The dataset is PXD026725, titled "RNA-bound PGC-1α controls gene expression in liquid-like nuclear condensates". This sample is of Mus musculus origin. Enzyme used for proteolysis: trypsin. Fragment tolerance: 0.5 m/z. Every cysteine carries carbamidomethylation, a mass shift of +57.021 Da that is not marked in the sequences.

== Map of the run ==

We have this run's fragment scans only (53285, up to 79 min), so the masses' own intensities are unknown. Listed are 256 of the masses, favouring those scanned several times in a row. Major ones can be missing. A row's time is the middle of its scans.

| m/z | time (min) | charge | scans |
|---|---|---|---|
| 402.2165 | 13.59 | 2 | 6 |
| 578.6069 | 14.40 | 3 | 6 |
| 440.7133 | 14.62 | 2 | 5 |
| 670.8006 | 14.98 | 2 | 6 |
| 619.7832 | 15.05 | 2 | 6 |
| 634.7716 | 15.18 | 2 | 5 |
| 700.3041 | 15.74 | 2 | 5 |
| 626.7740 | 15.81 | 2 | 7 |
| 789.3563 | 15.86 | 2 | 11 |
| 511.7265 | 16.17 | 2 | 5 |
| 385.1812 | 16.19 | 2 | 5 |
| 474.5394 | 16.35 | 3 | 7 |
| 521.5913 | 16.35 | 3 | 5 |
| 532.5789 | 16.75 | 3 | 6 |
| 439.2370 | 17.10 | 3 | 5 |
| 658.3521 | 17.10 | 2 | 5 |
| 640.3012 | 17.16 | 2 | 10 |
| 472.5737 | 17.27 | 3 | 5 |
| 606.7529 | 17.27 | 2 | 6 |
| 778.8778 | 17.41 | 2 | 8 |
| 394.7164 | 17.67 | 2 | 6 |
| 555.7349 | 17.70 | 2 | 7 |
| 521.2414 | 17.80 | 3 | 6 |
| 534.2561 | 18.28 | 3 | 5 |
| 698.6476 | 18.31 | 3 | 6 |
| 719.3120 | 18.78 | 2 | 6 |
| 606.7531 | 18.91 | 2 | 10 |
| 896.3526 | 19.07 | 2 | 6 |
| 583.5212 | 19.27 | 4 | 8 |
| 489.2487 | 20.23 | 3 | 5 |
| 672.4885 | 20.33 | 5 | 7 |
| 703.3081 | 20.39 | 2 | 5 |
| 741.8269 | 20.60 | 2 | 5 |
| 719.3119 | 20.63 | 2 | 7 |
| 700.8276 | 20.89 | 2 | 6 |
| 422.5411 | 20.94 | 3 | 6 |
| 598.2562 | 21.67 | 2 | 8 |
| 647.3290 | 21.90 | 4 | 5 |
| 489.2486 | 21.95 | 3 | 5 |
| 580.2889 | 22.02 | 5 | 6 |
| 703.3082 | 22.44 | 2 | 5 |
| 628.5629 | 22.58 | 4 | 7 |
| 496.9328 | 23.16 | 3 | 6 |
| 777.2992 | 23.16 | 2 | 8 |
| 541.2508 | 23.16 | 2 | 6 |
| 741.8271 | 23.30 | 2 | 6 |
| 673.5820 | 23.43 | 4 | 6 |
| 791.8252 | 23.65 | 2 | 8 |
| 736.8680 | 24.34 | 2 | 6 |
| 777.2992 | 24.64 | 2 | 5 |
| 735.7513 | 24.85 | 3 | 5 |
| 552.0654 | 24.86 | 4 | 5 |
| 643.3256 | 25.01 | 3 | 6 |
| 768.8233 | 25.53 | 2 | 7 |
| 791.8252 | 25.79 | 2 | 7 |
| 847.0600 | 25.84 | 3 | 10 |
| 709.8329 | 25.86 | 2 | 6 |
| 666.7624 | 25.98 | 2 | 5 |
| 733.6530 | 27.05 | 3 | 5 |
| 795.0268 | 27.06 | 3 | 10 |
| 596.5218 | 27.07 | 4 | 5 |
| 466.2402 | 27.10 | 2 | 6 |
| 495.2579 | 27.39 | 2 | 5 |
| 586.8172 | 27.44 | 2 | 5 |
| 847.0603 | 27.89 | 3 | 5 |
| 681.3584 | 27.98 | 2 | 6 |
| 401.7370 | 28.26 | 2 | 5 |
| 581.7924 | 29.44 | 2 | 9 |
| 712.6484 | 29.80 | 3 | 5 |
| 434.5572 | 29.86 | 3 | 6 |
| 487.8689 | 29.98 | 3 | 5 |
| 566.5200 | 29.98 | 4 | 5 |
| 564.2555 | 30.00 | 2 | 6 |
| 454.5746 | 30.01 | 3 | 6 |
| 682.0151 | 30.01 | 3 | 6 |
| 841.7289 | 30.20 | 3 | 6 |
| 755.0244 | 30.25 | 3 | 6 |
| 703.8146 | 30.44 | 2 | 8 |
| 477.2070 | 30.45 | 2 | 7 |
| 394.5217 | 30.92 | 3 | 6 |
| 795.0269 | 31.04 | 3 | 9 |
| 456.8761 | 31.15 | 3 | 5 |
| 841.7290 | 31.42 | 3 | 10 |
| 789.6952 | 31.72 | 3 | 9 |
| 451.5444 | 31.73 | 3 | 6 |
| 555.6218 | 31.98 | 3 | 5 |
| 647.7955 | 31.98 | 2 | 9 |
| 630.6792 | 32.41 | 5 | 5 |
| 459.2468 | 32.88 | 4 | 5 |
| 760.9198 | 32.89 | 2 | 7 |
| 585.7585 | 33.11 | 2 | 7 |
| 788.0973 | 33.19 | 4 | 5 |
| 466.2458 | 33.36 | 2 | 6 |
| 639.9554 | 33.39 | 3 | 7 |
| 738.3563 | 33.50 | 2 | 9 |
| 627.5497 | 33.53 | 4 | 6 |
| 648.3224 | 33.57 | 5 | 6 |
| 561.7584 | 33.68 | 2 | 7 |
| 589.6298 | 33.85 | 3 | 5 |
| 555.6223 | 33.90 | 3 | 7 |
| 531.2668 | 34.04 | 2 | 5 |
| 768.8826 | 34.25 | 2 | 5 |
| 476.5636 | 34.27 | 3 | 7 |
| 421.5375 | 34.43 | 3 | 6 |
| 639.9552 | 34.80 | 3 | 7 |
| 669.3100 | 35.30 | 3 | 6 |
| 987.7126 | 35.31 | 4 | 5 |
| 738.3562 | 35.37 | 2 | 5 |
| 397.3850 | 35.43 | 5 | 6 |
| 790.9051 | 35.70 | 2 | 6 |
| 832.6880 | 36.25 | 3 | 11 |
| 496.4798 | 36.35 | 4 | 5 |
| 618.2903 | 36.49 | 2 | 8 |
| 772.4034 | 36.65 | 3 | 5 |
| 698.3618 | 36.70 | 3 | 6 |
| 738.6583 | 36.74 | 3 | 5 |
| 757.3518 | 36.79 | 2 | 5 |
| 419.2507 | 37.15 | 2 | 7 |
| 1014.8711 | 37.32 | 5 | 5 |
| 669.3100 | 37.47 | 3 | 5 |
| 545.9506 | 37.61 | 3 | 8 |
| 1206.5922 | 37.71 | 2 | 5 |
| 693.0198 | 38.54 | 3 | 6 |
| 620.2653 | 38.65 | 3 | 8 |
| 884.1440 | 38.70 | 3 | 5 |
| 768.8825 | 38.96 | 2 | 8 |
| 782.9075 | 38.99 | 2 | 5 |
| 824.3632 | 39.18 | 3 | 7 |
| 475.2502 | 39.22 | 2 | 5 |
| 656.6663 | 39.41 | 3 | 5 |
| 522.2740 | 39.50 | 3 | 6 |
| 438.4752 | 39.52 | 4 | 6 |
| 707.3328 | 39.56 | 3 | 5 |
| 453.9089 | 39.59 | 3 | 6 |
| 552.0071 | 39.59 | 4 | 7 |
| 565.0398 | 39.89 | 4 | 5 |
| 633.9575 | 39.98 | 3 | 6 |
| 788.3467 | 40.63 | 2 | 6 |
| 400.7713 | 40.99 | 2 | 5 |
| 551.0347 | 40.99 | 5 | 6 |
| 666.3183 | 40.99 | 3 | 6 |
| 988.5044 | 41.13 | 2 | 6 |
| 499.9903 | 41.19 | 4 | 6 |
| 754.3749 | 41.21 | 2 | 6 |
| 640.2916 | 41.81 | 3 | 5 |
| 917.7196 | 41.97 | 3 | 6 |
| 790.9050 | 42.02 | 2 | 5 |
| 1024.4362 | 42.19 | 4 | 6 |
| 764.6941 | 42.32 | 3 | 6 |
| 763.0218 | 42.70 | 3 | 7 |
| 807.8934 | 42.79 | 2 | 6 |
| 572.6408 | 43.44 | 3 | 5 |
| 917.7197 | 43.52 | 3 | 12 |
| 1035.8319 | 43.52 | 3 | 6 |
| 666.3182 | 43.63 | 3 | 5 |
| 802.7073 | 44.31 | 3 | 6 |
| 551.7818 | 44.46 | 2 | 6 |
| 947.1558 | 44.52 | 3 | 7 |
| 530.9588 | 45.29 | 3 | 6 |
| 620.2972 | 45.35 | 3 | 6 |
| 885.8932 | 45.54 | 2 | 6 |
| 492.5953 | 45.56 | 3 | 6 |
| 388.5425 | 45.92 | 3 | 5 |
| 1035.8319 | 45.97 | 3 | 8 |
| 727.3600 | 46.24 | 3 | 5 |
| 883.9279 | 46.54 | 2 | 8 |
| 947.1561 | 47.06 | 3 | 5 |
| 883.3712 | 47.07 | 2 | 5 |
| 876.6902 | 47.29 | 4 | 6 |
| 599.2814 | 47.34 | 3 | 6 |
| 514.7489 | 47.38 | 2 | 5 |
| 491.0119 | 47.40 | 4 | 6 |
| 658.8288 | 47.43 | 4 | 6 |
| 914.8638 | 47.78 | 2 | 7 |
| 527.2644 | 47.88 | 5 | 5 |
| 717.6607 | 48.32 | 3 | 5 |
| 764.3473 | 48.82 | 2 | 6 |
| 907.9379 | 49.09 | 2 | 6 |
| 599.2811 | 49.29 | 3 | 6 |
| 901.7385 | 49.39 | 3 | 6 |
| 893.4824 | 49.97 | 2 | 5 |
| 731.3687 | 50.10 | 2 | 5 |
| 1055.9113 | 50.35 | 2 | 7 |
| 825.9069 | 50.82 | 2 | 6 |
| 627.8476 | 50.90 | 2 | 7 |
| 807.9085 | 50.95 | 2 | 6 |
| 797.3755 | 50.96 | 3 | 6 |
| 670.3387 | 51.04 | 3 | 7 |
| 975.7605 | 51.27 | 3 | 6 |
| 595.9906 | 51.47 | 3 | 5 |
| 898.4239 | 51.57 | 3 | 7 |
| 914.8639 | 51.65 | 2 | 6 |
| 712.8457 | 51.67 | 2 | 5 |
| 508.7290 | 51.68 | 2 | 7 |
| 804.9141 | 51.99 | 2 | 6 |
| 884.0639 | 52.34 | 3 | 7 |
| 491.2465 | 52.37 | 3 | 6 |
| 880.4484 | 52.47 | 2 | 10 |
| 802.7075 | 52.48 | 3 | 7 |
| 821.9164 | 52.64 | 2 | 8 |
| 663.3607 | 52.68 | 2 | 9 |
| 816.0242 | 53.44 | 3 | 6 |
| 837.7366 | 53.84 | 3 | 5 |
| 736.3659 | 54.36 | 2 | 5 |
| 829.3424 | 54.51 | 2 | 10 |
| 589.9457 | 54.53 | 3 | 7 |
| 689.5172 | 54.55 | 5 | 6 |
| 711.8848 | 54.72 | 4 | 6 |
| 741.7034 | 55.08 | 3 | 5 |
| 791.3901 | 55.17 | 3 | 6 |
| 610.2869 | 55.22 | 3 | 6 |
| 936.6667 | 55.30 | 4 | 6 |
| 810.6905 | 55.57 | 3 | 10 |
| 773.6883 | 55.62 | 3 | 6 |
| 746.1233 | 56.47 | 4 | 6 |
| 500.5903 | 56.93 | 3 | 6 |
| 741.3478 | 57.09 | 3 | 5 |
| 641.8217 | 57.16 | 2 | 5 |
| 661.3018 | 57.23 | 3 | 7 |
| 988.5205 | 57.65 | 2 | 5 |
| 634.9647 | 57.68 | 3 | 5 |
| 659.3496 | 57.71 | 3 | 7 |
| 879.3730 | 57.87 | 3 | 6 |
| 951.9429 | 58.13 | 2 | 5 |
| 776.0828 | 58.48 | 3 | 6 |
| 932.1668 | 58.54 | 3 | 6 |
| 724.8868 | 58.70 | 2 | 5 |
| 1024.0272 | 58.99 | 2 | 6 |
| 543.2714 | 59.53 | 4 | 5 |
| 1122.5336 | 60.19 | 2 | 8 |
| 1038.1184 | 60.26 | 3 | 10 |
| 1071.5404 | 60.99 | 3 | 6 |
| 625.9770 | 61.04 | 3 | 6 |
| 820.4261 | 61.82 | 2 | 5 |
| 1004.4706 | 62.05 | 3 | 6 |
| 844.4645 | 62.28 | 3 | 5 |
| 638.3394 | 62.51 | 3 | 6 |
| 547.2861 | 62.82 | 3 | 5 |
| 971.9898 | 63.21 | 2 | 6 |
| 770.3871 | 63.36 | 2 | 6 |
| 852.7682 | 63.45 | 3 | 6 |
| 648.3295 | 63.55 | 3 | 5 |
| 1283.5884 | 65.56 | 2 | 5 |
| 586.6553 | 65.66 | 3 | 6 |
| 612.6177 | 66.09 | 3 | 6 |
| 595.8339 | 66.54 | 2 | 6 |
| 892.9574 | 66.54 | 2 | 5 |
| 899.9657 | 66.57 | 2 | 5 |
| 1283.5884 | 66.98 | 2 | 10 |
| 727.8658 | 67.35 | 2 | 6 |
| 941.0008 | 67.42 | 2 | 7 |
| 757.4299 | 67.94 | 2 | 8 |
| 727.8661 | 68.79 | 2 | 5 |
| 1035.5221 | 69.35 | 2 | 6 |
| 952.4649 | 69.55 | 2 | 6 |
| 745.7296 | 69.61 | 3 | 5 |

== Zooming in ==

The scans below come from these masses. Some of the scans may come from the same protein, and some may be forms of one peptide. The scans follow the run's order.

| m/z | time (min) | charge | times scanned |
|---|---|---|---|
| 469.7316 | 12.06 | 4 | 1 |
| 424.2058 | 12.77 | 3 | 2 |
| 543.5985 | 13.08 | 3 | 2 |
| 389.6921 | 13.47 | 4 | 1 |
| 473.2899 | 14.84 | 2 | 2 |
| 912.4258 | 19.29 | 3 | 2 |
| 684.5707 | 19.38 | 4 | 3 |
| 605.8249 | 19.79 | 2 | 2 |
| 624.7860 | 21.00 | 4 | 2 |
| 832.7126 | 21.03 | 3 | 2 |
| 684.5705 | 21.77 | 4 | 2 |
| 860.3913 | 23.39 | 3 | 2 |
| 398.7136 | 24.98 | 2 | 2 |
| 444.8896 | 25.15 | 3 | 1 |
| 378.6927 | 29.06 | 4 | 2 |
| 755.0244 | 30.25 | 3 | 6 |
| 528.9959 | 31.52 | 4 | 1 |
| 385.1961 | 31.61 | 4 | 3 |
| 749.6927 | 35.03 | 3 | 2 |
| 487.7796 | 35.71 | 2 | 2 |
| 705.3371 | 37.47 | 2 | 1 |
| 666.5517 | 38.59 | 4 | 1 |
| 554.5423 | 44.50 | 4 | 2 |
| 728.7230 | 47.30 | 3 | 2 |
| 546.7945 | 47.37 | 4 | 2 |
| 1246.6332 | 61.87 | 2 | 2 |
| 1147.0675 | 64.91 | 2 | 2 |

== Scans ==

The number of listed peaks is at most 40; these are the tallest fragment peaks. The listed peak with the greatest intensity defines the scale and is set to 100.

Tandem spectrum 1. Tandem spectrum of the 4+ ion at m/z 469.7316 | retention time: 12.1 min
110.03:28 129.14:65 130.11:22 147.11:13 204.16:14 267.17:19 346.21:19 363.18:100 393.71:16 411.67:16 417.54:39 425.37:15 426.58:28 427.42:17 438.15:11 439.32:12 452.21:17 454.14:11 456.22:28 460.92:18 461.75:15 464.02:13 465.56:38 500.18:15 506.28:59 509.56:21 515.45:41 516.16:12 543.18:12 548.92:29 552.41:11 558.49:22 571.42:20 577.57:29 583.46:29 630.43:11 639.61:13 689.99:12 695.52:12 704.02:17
Likeliest peptide: RPSDSSRPKEHEHEGK (99%)
Source protein: SNW domain-containing protein 1 (Snw1, Q9CSN1)
Interpreted peaks:
129.14  a1 or y1-H2O
506.28  b9++
515.45  b13+++
465.56  parent-H2O++++
577.57  b15+++
456.22  b4
110.03  immonium H
558.49  b14+++
704.02  b12++
452.21  y4-H2O
393.71  b7++
204.16  y2
639.61  b11++
147.11  y1
543.18  b5
630.43  b6 or b11-H2O++
438.15  b4-H2O

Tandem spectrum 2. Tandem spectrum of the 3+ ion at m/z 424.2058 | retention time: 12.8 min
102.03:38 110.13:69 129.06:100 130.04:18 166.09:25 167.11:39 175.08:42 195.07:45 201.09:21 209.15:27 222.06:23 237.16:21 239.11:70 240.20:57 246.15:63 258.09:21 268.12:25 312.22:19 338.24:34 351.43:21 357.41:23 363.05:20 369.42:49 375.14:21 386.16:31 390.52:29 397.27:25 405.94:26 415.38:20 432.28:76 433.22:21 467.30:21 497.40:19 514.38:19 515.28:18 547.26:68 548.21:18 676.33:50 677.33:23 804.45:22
Likeliest peptide: THVEKEDGEAR (99%)
Source protein: SNW domain-containing protein 1 (Snw1, Q9CSN1)
Interpreted peaks:
432.28  y4
239.11  b2
110.13  immonium H
547.26  y5
246.15  y2
676.33  y6
175.08  y1
338.24  b3
677.33  y6 13C
804.45  y7
467.30  b4
375.14  y3
433.22  y4 13C
363.05  b6++
312.22  y8+++
548.21  y5 13C

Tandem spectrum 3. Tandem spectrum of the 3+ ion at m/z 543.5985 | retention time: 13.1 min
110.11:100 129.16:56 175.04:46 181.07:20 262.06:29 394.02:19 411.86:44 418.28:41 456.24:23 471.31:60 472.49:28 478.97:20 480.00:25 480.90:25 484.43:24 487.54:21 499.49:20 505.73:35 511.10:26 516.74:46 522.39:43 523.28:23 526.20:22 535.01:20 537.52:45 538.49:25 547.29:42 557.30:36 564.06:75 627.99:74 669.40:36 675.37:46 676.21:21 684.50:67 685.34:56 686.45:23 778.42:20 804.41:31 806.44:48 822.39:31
Likeliest peptide: NM[Oxidation]LKGQHEKEAGDR (99%)
Source protein: PC4 and SFRS1-interacting protein (Psip1, Q99JF8)
Interpreted peaks:
110.11  immonium H
564.06  y10++
627.99  y11++
684.50  y12++
471.31  y8++
675.37  y6
175.04  y1
547.29  y5
418.28  y4
505.73  y13+++
804.41  y7
262.06  b2
676.21  y6 13C

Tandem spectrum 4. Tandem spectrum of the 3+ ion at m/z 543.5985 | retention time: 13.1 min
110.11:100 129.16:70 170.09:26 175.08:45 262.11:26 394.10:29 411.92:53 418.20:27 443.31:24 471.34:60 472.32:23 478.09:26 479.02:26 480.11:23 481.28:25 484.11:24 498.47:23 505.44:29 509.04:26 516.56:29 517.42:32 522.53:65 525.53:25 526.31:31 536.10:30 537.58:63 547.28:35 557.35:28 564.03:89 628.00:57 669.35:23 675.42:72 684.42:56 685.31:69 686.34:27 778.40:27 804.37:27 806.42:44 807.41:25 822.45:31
The same precursor as scan 3 and at about the same time. Shared peaks include scan 3's y4, y5, y6, y7, y8++, y10++, y11++ and y12++.
Likeliest peptide: NM[Oxidation]LKGQHEKEAGDR (99%)
Source protein: PC4 and SFRS1-interacting protein (Psip1, Q99JF8)
Interpreted peaks:
110.11  immonium H
564.03  y10++
675.42  y6
537.58  parent-H2O+++
471.34  y8++
628.00  y11++
684.42  y12++
175.08  y1
547.28  y5
418.20  y4
804.37  y7
478.09  b8++
262.11  b2

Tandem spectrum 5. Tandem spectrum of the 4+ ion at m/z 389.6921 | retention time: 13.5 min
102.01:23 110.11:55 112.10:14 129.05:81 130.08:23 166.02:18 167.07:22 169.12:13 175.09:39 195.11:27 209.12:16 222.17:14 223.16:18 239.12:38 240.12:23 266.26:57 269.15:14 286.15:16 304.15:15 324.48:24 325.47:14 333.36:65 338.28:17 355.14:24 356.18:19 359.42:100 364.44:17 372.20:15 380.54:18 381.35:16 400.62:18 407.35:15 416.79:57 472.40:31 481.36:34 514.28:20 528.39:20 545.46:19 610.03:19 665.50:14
Against scan 2, this peptide measures about 285.14 Da heavier. Shared peaks include scan 2's b2, b3 and y1.
Likeliest peptide: THVEKEDGEARER (99%)
Source protein: SNW domain-containing protein 1 (Snw1, Q9CSN1)
Interpreted peaks:
359.42  y6++
416.79  y7++
266.26  y4++
110.11  immonium H
175.09  y1
239.12  b2
481.36  y8++
514.28  y4-NH3
545.46  y9++
610.03  y10++
338.28  b3
286.15  y2-H2O
304.15  y2

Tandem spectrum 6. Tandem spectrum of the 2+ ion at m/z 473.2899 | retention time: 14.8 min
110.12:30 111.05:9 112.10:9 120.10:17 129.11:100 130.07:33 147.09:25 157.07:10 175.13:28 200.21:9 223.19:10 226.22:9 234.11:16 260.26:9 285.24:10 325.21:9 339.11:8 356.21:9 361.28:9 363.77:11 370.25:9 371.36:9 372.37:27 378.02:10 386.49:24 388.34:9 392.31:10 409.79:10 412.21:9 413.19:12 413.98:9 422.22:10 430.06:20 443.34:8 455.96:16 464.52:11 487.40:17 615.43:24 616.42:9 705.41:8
Likeliest peptide: KATEQKIK (60%); else KATTTPAKK (40%)
The evidence is split between these peptides.
Source protein: Trinucleotide repeat-containing gene 6A protein (Tnrc6a, Q3UHK8), if the peptide is right
Interpreted peaks for the leading candidate:
129.11  y1-H2O
147.09  y1
430.06  b4
413.19  b4-NH3
464.52  parent-H2O++
371.36  y3-NH3
388.34  y3
370.25  y3-H2O
260.26  y2
412.21  b4-H2O
200.21  b2

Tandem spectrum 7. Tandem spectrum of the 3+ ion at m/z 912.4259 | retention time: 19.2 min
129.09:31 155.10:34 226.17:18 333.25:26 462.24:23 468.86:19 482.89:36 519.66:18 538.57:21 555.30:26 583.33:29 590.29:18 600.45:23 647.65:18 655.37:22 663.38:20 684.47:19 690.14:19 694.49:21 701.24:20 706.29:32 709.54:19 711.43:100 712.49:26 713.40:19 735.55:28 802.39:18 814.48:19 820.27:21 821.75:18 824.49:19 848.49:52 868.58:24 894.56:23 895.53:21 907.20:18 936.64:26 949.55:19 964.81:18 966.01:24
Likeliest peptide: RKNLAKPGVTSTSDSEDEDDQEGEK (90%)
Source protein: PC4 and SFRS1-interacting protein (Psip1, Q99JF8)
Interpreted peaks:
711.43  b6
848.49  b8-NH3
482.89  b9++
129.09  a1 or y1-H2O
583.33  b5
555.30  a5
333.25  y3
712.49  b6 13C
462.24  y4
820.27  y7
694.49  b6-NH3
949.55  b18-H2O++
964.81  y18++
590.29  y5

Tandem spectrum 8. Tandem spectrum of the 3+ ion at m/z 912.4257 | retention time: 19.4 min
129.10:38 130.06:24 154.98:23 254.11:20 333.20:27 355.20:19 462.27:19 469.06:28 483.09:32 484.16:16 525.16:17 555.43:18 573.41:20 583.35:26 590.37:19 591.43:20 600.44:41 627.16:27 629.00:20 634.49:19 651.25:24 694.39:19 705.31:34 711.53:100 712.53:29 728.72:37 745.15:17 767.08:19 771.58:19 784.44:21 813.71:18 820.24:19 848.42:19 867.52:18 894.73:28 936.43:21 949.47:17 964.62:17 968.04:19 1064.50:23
Same precursor as scan 7 and at about the same time. Shared peaks include that scan's b5, b6, b9++, y3, y4, y5 and y7.
Likeliest peptide: RKNLAKPGVTSTSDSEDEDDQEGEK (99%)
Source protein: PC4 and SFRS1-interacting protein (Psip1, Q99JF8)
Interpreted peaks:
711.53  b6
129.10  y1-H2O or a1
728.72  b14++
705.31  y6
483.09  b9++
712.53  b6 13C
333.20  y3
583.35  b5
1064.50  y9
590.37  y5
694.39  b6-NH3
820.24  y7
462.27  y4
555.43  a5
949.47  y8
964.62  b9 or y18++

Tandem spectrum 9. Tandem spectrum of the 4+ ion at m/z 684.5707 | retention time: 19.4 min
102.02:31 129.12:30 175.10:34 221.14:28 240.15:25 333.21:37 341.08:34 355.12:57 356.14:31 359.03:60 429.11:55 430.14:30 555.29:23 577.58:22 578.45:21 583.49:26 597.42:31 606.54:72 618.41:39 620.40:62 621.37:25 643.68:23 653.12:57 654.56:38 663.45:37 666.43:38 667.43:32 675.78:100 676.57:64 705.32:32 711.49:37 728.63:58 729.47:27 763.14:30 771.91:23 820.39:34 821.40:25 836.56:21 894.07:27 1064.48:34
Same neutral mass as scan 8, at another charge and at about the same time. Recurring here: that scan's b5, b6, b14++, y3, y6, y7 and y9.
Likeliest peptide: RKNLAKPGVTSTSDSEDEDDQEGEK (90%)
Source protein: PC4 and SFRS1-interacting protein (Psip1, Q99JF8)
Interpreted peaks:
728.63  b14++
618.41  b12-H2O++
333.21  y3
711.49  b6
820.39  y7
1064.48  y9
705.32  y6
597.42  y10++
129.12  a1 or y1-H2O
763.14  b15-H2O++
894.07  b17++
583.49  b5
771.91  b15++
836.56  b16++

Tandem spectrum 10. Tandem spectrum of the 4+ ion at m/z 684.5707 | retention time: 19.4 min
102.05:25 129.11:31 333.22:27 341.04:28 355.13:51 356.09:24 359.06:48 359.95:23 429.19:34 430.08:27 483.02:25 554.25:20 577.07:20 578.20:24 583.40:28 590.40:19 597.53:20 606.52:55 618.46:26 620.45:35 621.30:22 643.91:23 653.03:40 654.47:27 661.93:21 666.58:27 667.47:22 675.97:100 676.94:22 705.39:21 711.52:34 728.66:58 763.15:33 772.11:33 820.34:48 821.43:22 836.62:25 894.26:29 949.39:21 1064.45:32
The same precursor as scan 9 and at about the same time. The peaks in common include that scan's b15++, b16++, b17++, y3, y6, y7, y9 and y10++.
Likeliest peptide: RKNLAKPGVTSTSDSEDEDDQEGEK (99%)
Source protein: PC4 and SFRS1-interacting protein (Psip1, Q99JF8)
Interpreted peaks:
728.66  b14++
820.34  y7
711.52  b6
772.11  b15++
763.15  b15-H2O++
1064.45  y9
129.11  a1 or y1-H2O
894.26  b17++
583.40  b5
333.22  y3
618.46  b12-H2O++
836.62  b16++
483.02  b9++
821.43  y7 13C
705.39  y6
949.39  y8
661.93  b13-H2O++
577.07  b11++
597.53  y10++
590.40  y5

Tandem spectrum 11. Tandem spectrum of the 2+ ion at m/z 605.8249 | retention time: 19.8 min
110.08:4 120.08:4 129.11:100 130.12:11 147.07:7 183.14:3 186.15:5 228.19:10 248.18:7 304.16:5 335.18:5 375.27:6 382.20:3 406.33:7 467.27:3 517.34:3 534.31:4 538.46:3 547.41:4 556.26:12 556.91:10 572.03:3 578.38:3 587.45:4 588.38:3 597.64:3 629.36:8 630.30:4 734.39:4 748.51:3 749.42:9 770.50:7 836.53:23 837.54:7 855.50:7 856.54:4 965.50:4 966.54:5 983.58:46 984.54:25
Likeliest peptide: VKFSSQQASTK (99%)
Source protein: PC4 and SFRS1-interacting protein (Psip1, Q99JF8)
Interpreted peaks:
129.11  y1-H2O
983.58  y9
984.54  y9 13C
836.53  y8
556.26  y10++
228.19  b2
749.42  y7
406.33  y4
837.54  y8 13C
147.07  y1
248.18  y2
375.27  b3
335.18  y3
966.54  y9-NH3
965.50  y9-H2O
534.31  y5
120.08  immonium F
517.34  y5-NH3

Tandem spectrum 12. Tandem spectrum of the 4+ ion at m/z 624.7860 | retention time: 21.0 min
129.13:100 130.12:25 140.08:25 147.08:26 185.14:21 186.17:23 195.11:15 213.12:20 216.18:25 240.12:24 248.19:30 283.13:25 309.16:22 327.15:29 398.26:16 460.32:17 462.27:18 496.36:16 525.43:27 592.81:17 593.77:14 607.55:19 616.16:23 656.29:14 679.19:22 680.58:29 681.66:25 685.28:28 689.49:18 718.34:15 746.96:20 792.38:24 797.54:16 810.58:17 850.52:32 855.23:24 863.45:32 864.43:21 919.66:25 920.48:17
Likeliest peptide: ETNVSKEDTDQEEKASNEDVTK (99%)
Source protein: PC4 and SFRS1-interacting protein (Psip1, Q99JF8)
Interpreted peaks:
129.13  y1-H2O
863.45  y8
248.19  y2
327.15  b3-H2O
685.28  y18+++
147.08  y1
919.66  y16++
792.38  y7
855.23  y15++
679.19  b18+++ or y18-H2O+++
864.43  y8 13C
746.96  y13++
213.12  b2-H2O
462.27  y4
689.49  y12++
496.36  y9++
797.54  y14++
718.34  y19+++
656.29  y17+++

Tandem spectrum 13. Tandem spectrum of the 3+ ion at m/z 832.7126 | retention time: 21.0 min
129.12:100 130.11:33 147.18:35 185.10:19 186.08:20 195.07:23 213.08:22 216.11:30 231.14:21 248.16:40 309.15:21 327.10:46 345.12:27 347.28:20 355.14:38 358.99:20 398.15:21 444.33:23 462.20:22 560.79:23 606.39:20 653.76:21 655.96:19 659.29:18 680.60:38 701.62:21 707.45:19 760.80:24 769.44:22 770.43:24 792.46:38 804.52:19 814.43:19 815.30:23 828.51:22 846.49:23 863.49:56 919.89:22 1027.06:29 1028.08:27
The same neutral mass as scan 12, at another charge and at about the same time. Shared peaks include scan 12's y1, y2, y4, y7, y8 and y16++.
Likeliest peptide: ETNVSKEDTDQEEKASNEDVTK (99%)
Source protein: PC4 and SFRS1-interacting protein (Psip1, Q99JF8)
Interpreted peaks:
129.12  y1-H2O
863.49  y8
327.10  b3-H2O
248.16  y2
792.46  y7
147.18  y1
1027.06  y18++
345.12  b3
770.43  b7-H2O
444.33  b4 or y4-H2O
213.08  b2-H2O
919.89  y16++
462.20  y4
231.14  b2
347.28  y3
659.29  b6

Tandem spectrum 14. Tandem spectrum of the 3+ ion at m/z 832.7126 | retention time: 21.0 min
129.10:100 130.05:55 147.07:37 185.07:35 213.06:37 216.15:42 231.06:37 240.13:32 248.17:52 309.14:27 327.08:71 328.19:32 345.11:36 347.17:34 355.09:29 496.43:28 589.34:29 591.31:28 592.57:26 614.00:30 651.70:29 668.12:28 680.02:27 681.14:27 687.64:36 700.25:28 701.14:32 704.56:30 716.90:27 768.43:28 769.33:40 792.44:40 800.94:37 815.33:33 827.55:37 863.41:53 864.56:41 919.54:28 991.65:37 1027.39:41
The same precursor as scan 13 and at about the same time. Shared peaks include that scan's b3, y1, y2, y3, y7, y8, y16++ and y18++.
Likeliest peptide: ETNVSKEDTDQEEKASNEDVTK (99%)
Source protein: PC4 and SFRS1-interacting protein (Psip1, Q99JF8)
Interpreted peaks:
129.10  y1-H2O
327.08  b3-H2O
863.41  y8
248.17  y2
1027.39  y18++
792.44  y7
213.06  b2-H2O
147.07  y1
231.06  b2
991.65  y9
345.11  b3
347.17  y3
919.54  y16++
496.43  y9++
591.31  y5
680.02  b12-H2O++

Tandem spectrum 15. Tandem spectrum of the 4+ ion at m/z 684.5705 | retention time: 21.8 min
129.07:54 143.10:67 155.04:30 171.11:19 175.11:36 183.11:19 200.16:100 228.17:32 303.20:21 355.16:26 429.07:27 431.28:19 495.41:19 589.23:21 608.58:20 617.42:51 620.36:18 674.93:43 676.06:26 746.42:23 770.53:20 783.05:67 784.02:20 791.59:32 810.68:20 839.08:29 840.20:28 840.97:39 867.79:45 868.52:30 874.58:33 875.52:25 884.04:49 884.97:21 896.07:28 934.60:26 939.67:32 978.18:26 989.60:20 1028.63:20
Likeliest peptide: NLAKPGVTSTSDSEDEDDQEGEKKR (99%)
Source protein: PC4 and SFRS1-interacting protein (Psip1, Q99JF8)
Interpreted peaks:
200.16  a2
783.05  y13++
617.42  y5
884.04  y15++
674.93  y11++
175.11  y1
874.58  y7
228.17  b2
868.52  b9
934.60  y16++
978.18  y17++
746.42  y6
303.20  y2
770.53  y21+++
989.60  y8
1028.63  y18++ or a11
495.41  y8++
431.28  y3

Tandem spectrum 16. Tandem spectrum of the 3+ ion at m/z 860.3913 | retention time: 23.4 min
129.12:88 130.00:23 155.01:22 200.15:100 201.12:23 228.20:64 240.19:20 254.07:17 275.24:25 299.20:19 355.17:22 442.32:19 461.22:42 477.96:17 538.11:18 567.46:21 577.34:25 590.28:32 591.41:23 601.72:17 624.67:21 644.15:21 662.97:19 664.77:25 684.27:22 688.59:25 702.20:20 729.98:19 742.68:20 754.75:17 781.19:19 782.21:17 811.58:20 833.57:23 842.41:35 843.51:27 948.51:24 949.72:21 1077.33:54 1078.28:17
Against scan 15, the neutral mass is about 156.10 Da lighter. Shared peaks include that scan's b2. Moved by the same mass: that scan's y3 to 275.24 (y2 here), y5 to 461.22 (y4 here), y6 to 590.28 (y5 here), y8 to 833.57 (y7 here).
Likeliest peptide: NLAKPGVTSTSDSEDEDDQEGEKK (90%)
Source protein: PC4 and SFRS1-interacting protein (Psip1, Q99JF8)
Interpreted peaks:
200.15  a2
129.12  y1-H2O
228.20  b2
1077.33  y9 or y20++
461.22  y4
590.28  y5
577.34  b12-H2O++
275.24  y2
948.51  y8
833.57  y7
299.20  b3

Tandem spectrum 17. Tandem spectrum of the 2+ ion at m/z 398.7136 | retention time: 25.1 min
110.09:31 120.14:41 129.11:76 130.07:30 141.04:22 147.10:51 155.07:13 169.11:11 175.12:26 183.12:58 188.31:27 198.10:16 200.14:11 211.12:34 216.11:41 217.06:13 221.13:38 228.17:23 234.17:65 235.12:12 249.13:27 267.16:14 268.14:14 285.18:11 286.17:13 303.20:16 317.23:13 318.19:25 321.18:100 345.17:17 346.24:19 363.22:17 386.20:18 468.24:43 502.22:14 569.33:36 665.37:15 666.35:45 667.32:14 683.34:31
Likeliest peptide: EKFASSK (50%); else something unlisted (50%)
Source protein: General transcription factor 3C polypeptide 4 (Gtf3c4, Q8BMQ2), if the peptide is right
Interpreted peaks:
321.18  y3
129.11  y1-H2O
234.17  y2
147.10  y1
120.14  immonium F
303.20  y3-H2O

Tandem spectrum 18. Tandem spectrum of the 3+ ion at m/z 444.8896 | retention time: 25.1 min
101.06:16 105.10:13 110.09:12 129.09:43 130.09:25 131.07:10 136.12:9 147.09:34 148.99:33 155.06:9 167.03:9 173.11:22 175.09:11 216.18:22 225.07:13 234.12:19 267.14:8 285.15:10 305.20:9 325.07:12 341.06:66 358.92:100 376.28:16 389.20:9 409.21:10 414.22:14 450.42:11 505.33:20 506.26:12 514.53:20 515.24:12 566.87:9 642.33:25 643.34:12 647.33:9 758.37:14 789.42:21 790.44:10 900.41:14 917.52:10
Likeliest peptide: LSSQQFHEAASK (99%)
Source protein: MICOS complex subunit Mic25 (Chchd6, Q91VN4)
Interpreted peaks:
129.09  y1-H2O
147.09  y1
642.33  y6
216.18  y2-H2O
173.11  a2
789.42  y7
505.33  y5
234.12  y2
376.28  y4
900.41  y8-NH3
643.34  y6 13C
110.09  immonium H
450.42  y8-H2O++
917.52  y8
790.44  y7 13C
305.20  y3
566.87  y10++

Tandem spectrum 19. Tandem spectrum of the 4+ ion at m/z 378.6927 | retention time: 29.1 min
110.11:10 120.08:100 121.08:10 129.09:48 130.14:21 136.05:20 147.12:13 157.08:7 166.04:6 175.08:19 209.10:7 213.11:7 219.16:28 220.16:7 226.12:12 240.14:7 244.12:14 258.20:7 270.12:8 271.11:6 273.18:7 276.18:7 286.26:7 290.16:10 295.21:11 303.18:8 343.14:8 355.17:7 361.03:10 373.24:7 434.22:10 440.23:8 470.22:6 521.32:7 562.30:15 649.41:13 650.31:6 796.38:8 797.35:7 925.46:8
Likeliest peptide: FVPDKEFSGSDRK (99%)
Source protein: SNW domain-containing protein 1 (Snw1, Q9CSN1)
Interpreted peaks:
120.08  immonium F
129.09  y1-H2O
219.16  a2
562.30  y5
649.41  y6
147.12  y1
796.38  y7
303.18  y2
925.46  y8
286.26  y2-NH3
650.31  y6 13C

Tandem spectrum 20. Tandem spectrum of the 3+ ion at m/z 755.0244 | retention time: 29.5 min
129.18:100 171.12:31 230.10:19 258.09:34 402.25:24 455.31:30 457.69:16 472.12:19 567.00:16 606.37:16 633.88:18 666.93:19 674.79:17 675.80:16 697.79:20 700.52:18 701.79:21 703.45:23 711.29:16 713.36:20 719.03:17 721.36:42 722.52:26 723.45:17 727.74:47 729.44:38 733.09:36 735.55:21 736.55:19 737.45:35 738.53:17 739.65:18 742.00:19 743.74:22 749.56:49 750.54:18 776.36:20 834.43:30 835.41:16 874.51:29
Likeliest peptide: VVKQPCPSDGDM[Oxidation]VIDEDKSK (90%)
Source protein: PC4 and SFRS1-interacting protein (Psip1, Q99JF8)
Interpreted peaks:
129.18  y1-H2O
727.74  y13++
721.36  y6
171.12  a2
455.31  b4
834.43  y7
776.36  y14++
719.03  y13-H2O++
606.37  y5
835.41  y7 13C

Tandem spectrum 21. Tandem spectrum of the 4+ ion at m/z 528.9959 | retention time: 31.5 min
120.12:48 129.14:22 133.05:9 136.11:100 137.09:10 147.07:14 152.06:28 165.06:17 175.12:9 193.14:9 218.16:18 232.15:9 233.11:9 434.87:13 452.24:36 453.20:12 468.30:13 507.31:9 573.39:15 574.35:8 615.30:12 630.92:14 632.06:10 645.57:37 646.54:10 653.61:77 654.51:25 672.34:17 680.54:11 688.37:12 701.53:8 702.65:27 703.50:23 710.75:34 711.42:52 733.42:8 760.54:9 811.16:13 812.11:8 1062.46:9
Likeliest peptide: FCANTCVDCRKPISADAK (99%)
Source protein: Four and a half LIM domains protein 1 (Fhl1, P97447)
Interpreted peaks:
120.12  immonium F
129.14  y1-H2O
218.16  y2
573.39  y10++
147.07  y1
630.92  y11++
811.16  y14++
680.54  y12++
507.31  y13+++
760.54  y13++
701.53  y7

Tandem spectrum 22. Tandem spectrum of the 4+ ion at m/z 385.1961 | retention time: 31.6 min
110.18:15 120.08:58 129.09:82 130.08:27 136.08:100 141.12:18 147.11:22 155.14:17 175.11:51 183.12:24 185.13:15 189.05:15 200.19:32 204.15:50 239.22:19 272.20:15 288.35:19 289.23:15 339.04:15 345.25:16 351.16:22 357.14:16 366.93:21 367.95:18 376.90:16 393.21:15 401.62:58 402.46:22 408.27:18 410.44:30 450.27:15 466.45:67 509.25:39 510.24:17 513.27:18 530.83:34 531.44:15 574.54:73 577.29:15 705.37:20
Likeliest peptide: KCAGCKNPITGFGK (99%)
Source protein: Four and a half LIM domains protein 1 (Fhl1, P97447)
Interpreted peaks:
129.09  y1-H2O
120.08  immonium F
204.15  y2
509.25  y5
410.44  b7++
351.16  y3
147.11  y1
705.37  b6 or y13++
408.27  y4
510.24  y5 13C
577.29  b5

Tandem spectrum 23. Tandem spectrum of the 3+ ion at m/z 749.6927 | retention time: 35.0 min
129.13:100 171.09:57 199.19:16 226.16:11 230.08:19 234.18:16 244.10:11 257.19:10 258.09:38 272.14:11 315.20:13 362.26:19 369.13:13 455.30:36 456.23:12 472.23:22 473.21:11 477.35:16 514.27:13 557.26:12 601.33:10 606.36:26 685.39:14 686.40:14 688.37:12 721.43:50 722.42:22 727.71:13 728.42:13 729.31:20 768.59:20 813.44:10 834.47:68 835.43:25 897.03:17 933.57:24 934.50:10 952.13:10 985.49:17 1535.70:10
Relative to scan 20, the neutral mass is about 16.00 Da lighter. The peaks in common include scan 20's b4, y5, y6 and y7. Moved by the same mass, divided by the ion's charge: scan 20's y14++ to 768.59.
Likeliest peptide: VVKQPCPSDGDMVIDEDKSK (99%)
Source protein: PC4 and SFRS1-interacting protein (Psip1, Q99JF8)
Interpreted peaks:
129.13  y1-H2O
834.47  y7
171.09  a2
721.43  y6
455.30  b4
606.36  y5
835.43  y7 13C
933.57  y8
722.42  y6 13C
768.59  y14++
362.26  y3
897.03  y16++
199.19  b2
477.35  y4
234.18  y2
456.23  b4 13C
1535.70  y14
934.50  y8 13C
952.13  y17-H2O++

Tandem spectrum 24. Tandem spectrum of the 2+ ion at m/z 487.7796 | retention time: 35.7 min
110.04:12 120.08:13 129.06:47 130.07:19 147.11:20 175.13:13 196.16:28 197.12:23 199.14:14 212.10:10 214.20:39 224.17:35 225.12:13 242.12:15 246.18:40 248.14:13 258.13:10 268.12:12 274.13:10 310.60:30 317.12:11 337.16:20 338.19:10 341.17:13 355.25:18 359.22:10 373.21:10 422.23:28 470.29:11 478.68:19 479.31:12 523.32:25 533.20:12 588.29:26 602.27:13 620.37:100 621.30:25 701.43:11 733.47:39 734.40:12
Likeliest peptide: QLLPTSSTK (99%)
Source protein: Isoform 2 of SLAIN motif-containing protein 2 (Slain2, Q8CI08-2)
Interpreted peaks:
620.37  y6
129.06  y1-H2O
214.20  a2
733.47  y7
224.17  b2-H2O
310.60  y6++
422.23  y4
523.32  y5
621.30  y6 13C
147.11  y1
337.16  b3-H2O
478.68  parent-H2O++
355.25  b3
242.12  b2
602.27  y6-H2O
248.14  y2
734.40  y7 13C

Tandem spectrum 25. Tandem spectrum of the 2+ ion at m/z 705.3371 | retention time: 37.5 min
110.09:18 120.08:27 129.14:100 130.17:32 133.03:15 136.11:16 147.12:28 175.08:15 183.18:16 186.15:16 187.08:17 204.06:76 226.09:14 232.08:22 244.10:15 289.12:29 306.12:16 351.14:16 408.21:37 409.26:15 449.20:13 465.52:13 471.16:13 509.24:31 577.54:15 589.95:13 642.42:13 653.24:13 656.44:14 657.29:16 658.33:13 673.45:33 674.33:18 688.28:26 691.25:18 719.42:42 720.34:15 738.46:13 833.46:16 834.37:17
Against scan 22, the neutral mass is about 128.10 Da lighter. Shared peaks include that scan's y1, y3, y4 and y5. Shifted by that mass: that scan's b5 to 449.20 (b4 here).
Likeliest peptide: CAGCKNPITGFGK (99%)
Source protein: Four and a half LIM domains protein 1 (Fhl1, P97447)
Interpreted peaks:
129.14  y1-H2O
204.06  a2 or y2
719.42  y7
408.21  y4
509.24  y5
289.12  b3
147.12  y1
120.08  immonium F
232.08  b2
691.25  b6
187.08  y2-NH3
351.14  y3
833.46  y8
186.15  y2-H2O
133.03  a1
720.34  y7 13C
589.95  y11++
449.20  b4

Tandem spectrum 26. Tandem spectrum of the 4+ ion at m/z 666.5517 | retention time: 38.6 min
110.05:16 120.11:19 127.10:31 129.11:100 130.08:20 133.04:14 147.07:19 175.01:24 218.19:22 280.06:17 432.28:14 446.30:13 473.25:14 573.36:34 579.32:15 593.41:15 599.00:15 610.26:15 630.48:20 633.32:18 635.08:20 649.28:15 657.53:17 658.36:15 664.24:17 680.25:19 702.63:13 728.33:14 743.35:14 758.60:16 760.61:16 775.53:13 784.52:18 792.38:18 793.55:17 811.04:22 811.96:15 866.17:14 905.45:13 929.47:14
Compared with scan 21, this peptide measures about 550.22 Da heavier. The peaks in common include that scan's y1, y2, y13++ and y14++.
Likeliest peptide: CFDKFCANTCVDCRKPISADAK (90%)
Source protein: Four and a half LIM domains protein 1 (Fhl1, P97447)
Interpreted peaks:
129.11  y1-H2O
218.19  y2
811.04  y14++
680.25  b5-H2O or y12++
147.07  y1
120.11  immonium F
280.06  a2
760.61  y13++
133.04  a1
929.47  b7
473.25  y5-H2O
702.63  b11++

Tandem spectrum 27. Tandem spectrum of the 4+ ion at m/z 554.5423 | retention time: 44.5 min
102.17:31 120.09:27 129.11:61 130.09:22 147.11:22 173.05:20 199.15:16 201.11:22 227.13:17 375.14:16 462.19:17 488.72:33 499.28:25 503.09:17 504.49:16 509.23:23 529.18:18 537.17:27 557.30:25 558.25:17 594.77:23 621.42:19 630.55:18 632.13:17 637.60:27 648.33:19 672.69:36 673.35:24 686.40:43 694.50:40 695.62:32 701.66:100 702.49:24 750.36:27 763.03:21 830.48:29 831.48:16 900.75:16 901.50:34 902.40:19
Likeliest peptide: LSSQQFHEAASKAESTIKPR (99%)
Source protein: MICOS complex subunit Mic25 (Chchd6, Q91VN4)
Interpreted peaks:
701.66  y6 or y19+++
694.50  y13++
672.69  y18+++
901.50  y8
830.48  y7
120.09  immonium F
673.35  b6-H2O
594.77  y11++ or y16-H2O+++
509.23  y14+++
201.11  b2
763.03  y14++
173.05  a2
902.40  y8 13C
900.75  y16++
831.48  y7 13C

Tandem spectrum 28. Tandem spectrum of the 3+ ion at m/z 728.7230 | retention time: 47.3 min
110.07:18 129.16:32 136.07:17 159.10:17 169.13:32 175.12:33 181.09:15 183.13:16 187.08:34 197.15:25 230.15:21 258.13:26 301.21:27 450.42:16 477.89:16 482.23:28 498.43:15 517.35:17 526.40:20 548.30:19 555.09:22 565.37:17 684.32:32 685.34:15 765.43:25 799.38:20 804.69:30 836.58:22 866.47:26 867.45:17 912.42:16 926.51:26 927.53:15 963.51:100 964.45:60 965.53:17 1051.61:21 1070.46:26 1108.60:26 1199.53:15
Likeliest peptide: KFGKHGGTIPVVPTAEFQDR (90%)
Source protein: Glutamate dehydrogenase 1, mitochondrial (Glud1, P26443)
Interpreted peaks:
963.51  y8
964.45  y8 13C
175.12  y1
482.23  y8++
258.13  b2-H2O
926.51  b9 or y17++
866.47  y7
765.43  y6
548.30  y4-NH3
110.07  immonium H
867.45  y7 13C
565.37  y4

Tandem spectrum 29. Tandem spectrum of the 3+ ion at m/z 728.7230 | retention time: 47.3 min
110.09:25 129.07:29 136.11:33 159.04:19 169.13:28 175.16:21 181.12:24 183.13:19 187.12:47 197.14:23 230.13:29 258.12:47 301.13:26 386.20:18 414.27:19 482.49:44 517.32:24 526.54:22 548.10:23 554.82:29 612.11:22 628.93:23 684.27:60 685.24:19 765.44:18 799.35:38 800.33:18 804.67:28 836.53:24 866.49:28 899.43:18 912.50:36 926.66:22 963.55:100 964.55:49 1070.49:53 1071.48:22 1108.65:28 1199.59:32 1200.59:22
The same precursor as scan 28 and at about the same time. Shared peaks include scan 28's y1, y7, y8 and y8++.
Likeliest peptide: KFGKHGGTIPVVPTAEFQDR (90%)
Source protein: Glutamate dehydrogenase 1, mitochondrial (Glud1, P26443)
Interpreted peaks:
963.55  y8
964.55  y8 13C
258.12  b2-H2O
482.49  y8++
866.49  y7
110.09  immonium H
926.66  y17++ or b9
175.16  y1
765.44  y6 or y14++

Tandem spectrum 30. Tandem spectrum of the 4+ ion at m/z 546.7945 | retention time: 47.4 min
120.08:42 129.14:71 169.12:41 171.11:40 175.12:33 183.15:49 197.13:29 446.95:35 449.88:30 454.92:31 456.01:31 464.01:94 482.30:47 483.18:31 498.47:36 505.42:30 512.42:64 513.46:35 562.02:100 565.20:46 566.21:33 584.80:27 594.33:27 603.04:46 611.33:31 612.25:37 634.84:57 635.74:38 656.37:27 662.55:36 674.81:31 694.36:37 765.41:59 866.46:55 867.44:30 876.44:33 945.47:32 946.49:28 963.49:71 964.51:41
The same neutral mass as scan 28, at another charge and at about the same time. Recurring here: that scan's y1, y4, y6, y7, y8 and y8++.
Likeliest peptide: KFGKHGGTIPVVPTAEFQDR (90%)
Source protein: Glutamate dehydrogenase 1, mitochondrial (Glud1, P26443)
Interpreted peaks:
562.02  b11++
464.01  b9++
963.49  y8
512.42  b10++
765.41  y6
866.46  y7
482.30  y8++
565.20  y4
120.08  immonium F
964.51  y8 13C
694.36  y5
175.12  y1
611.33  b12++
867.44  y7 13C

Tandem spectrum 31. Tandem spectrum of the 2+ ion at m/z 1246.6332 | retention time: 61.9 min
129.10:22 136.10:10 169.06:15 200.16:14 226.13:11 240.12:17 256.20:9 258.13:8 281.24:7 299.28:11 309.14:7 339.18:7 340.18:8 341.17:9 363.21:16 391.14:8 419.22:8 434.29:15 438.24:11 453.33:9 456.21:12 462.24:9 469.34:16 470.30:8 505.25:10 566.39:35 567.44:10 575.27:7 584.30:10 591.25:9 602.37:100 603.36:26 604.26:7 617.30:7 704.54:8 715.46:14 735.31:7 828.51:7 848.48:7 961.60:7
Likeliest peptide: AKVYEGSILEADCDILIPAASEK (99%)
Source protein: Glutamate dehydrogenase 1, mitochondrial (Glud1, P26443)
Interpreted peaks:
602.37  y6
603.36  y6 13C
129.10  y1-H2O
363.21  y3
434.29  y4
200.16  b2
715.46  y7
299.28  b3
505.25  y5
584.30  y6-H2O
136.10  immonium Y
462.24  b4
591.25  b5
258.13  y2-H2O
281.24  b3-H2O
828.51  y8
735.31  b7
961.60  b9
848.48  b8

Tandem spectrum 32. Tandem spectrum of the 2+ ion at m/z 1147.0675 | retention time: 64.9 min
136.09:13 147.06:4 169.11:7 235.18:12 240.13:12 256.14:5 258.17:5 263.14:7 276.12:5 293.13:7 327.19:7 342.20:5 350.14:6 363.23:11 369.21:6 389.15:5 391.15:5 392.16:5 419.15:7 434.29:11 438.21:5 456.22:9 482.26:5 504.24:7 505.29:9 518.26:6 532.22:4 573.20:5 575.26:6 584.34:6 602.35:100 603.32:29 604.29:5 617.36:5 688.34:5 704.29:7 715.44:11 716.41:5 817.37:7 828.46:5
Compared with scan 31, this peptide measures about 199.13 Da lighter. Shared peaks include scan 31's y3, y4, y5, y6, y7 and y8. Moved by the same mass: scan 31's b4 to 263.14 (b2 here), b5 to 392.16 (b3 here).
Likeliest peptide: VYEGSILEADCDILIPAASEK (99%)
Source protein: Glutamate dehydrogenase 1, mitochondrial (Glud1, P26443)
Interpreted peaks:
602.35  y6
603.32  y6 13C
136.09  immonium Y
235.18  a2
434.29  y4
363.23  y3
715.44  y7
505.29  y5
263.14  b2
518.26  b5-H2O
584.34  y6-H2O
716.41  y7 13C
392.16  b3
276.12  y2
258.17  y2-H2O
828.46  y8
147.06  y1

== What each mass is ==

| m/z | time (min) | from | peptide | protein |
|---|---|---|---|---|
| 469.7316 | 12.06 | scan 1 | RPSDSSRPKEHEHEGK | Snw1 |
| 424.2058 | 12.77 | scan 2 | THVEKEDGEAR | Snw1 |
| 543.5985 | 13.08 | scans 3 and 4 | NM[Oxidation]LKGQHEKEAGDR | Psip1 |
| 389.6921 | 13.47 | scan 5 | THVEKEDGEARER | Snw1 |
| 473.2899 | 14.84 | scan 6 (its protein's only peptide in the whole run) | KATEQKIK (uncertain) | Tnrc6a, if the peptide is right (rests on one peptide) |
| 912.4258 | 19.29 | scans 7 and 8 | RKNLAKPGVTSTSDSEDEDDQEGEK | Psip1 |
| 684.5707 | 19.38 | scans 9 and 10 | RKNLAKPGVTSTSDSEDEDDQEGEK | Psip1 |
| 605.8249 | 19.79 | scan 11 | VKFSSQQASTK | Psip1 |
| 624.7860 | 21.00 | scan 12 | ETNVSKEDTDQEEKASNEDVTK | Psip1 |
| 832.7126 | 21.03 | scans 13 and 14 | ETNVSKEDTDQEEKASNEDVTK | Psip1 |
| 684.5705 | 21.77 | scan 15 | NLAKPGVTSTSDSEDEDDQEGEKKR | Psip1 |
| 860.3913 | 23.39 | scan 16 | NLAKPGVTSTSDSEDEDDQEGEKK | Psip1 |
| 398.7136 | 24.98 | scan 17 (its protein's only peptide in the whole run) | EKFASSK (uncertain) | Gtf3c4, if the peptide is right (rests on one peptide) |
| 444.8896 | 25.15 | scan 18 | LSSQQFHEAASK | Chchd6 |
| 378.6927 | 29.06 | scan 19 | FVPDKEFSGSDRK | Snw1 |
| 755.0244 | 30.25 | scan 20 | VVKQPCPSDGDM[Oxidation]VIDEDKSK | Psip1 |
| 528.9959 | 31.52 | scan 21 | FCANTCVDCRKPISADAK | Fhl1 |
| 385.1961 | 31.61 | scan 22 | KCAGCKNPITGFGK | Fhl1 |
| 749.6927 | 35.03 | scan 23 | VVKQPCPSDGDMVIDEDKSK | Psip1 |
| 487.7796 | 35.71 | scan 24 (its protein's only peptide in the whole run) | QLLPTSSTK | Slain2 (rests on one peptide) |
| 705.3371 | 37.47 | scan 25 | CAGCKNPITGFGK | Fhl1 |
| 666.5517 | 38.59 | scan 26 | CFDKFCANTCVDCRKPISADAK | Fhl1 |
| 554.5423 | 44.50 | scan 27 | LSSQQFHEAASKAESTIKPR | Chchd6 |
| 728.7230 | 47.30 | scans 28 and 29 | KFGKHGGTIPVVPTAEFQDR | Glud1 |
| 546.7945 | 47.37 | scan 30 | KFGKHGGTIPVVPTAEFQDR | Glud1 |
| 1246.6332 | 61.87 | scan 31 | AKVYEGSILEADCDILIPAASEK | Glud1 |
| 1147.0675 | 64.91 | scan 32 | VYEGSILEADCDILIPAASEK | Glud1 |

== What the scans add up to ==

- Scans 1, 2, 5 and 19: 4 peptides of SNW domain-containing protein 1 (Snw1, Q9CSN1). These scans cover residues 340-352, 472-484 and 516-531 of its 536 residues.
- Scans 3, 4, 7, 8, 9, 10, 11, 12, 13, 14, 15, 16, 20 and 23: 7 peptides of PC4 and SFRS1-interacting protein (Psip1, Q99JF8). These scans cover residues 90-100, 114-135, 198-217, 260-286 and 299-312 of its 528 residues.
- Scans 18 and 27: 2 peptides of MICOS complex subunit Mic25 (Chchd6, Q91VN4). These scans cover residues 210-229 of its 273 residues.
- Scans 21, 22, 25 and 26: 4 peptides of Four and a half LIM domains protein 1 (Fhl1, P97447). These scans cover residues 31-52 and 220-233 of its 280 residues.
- Scans 28, 29, 30, 31 and 32: 3 peptides of Glutamate dehydrogenase 1, mitochondrial (Glud1, P26443). These scans cover residues 364-386 and 477-496 of its 558 residues.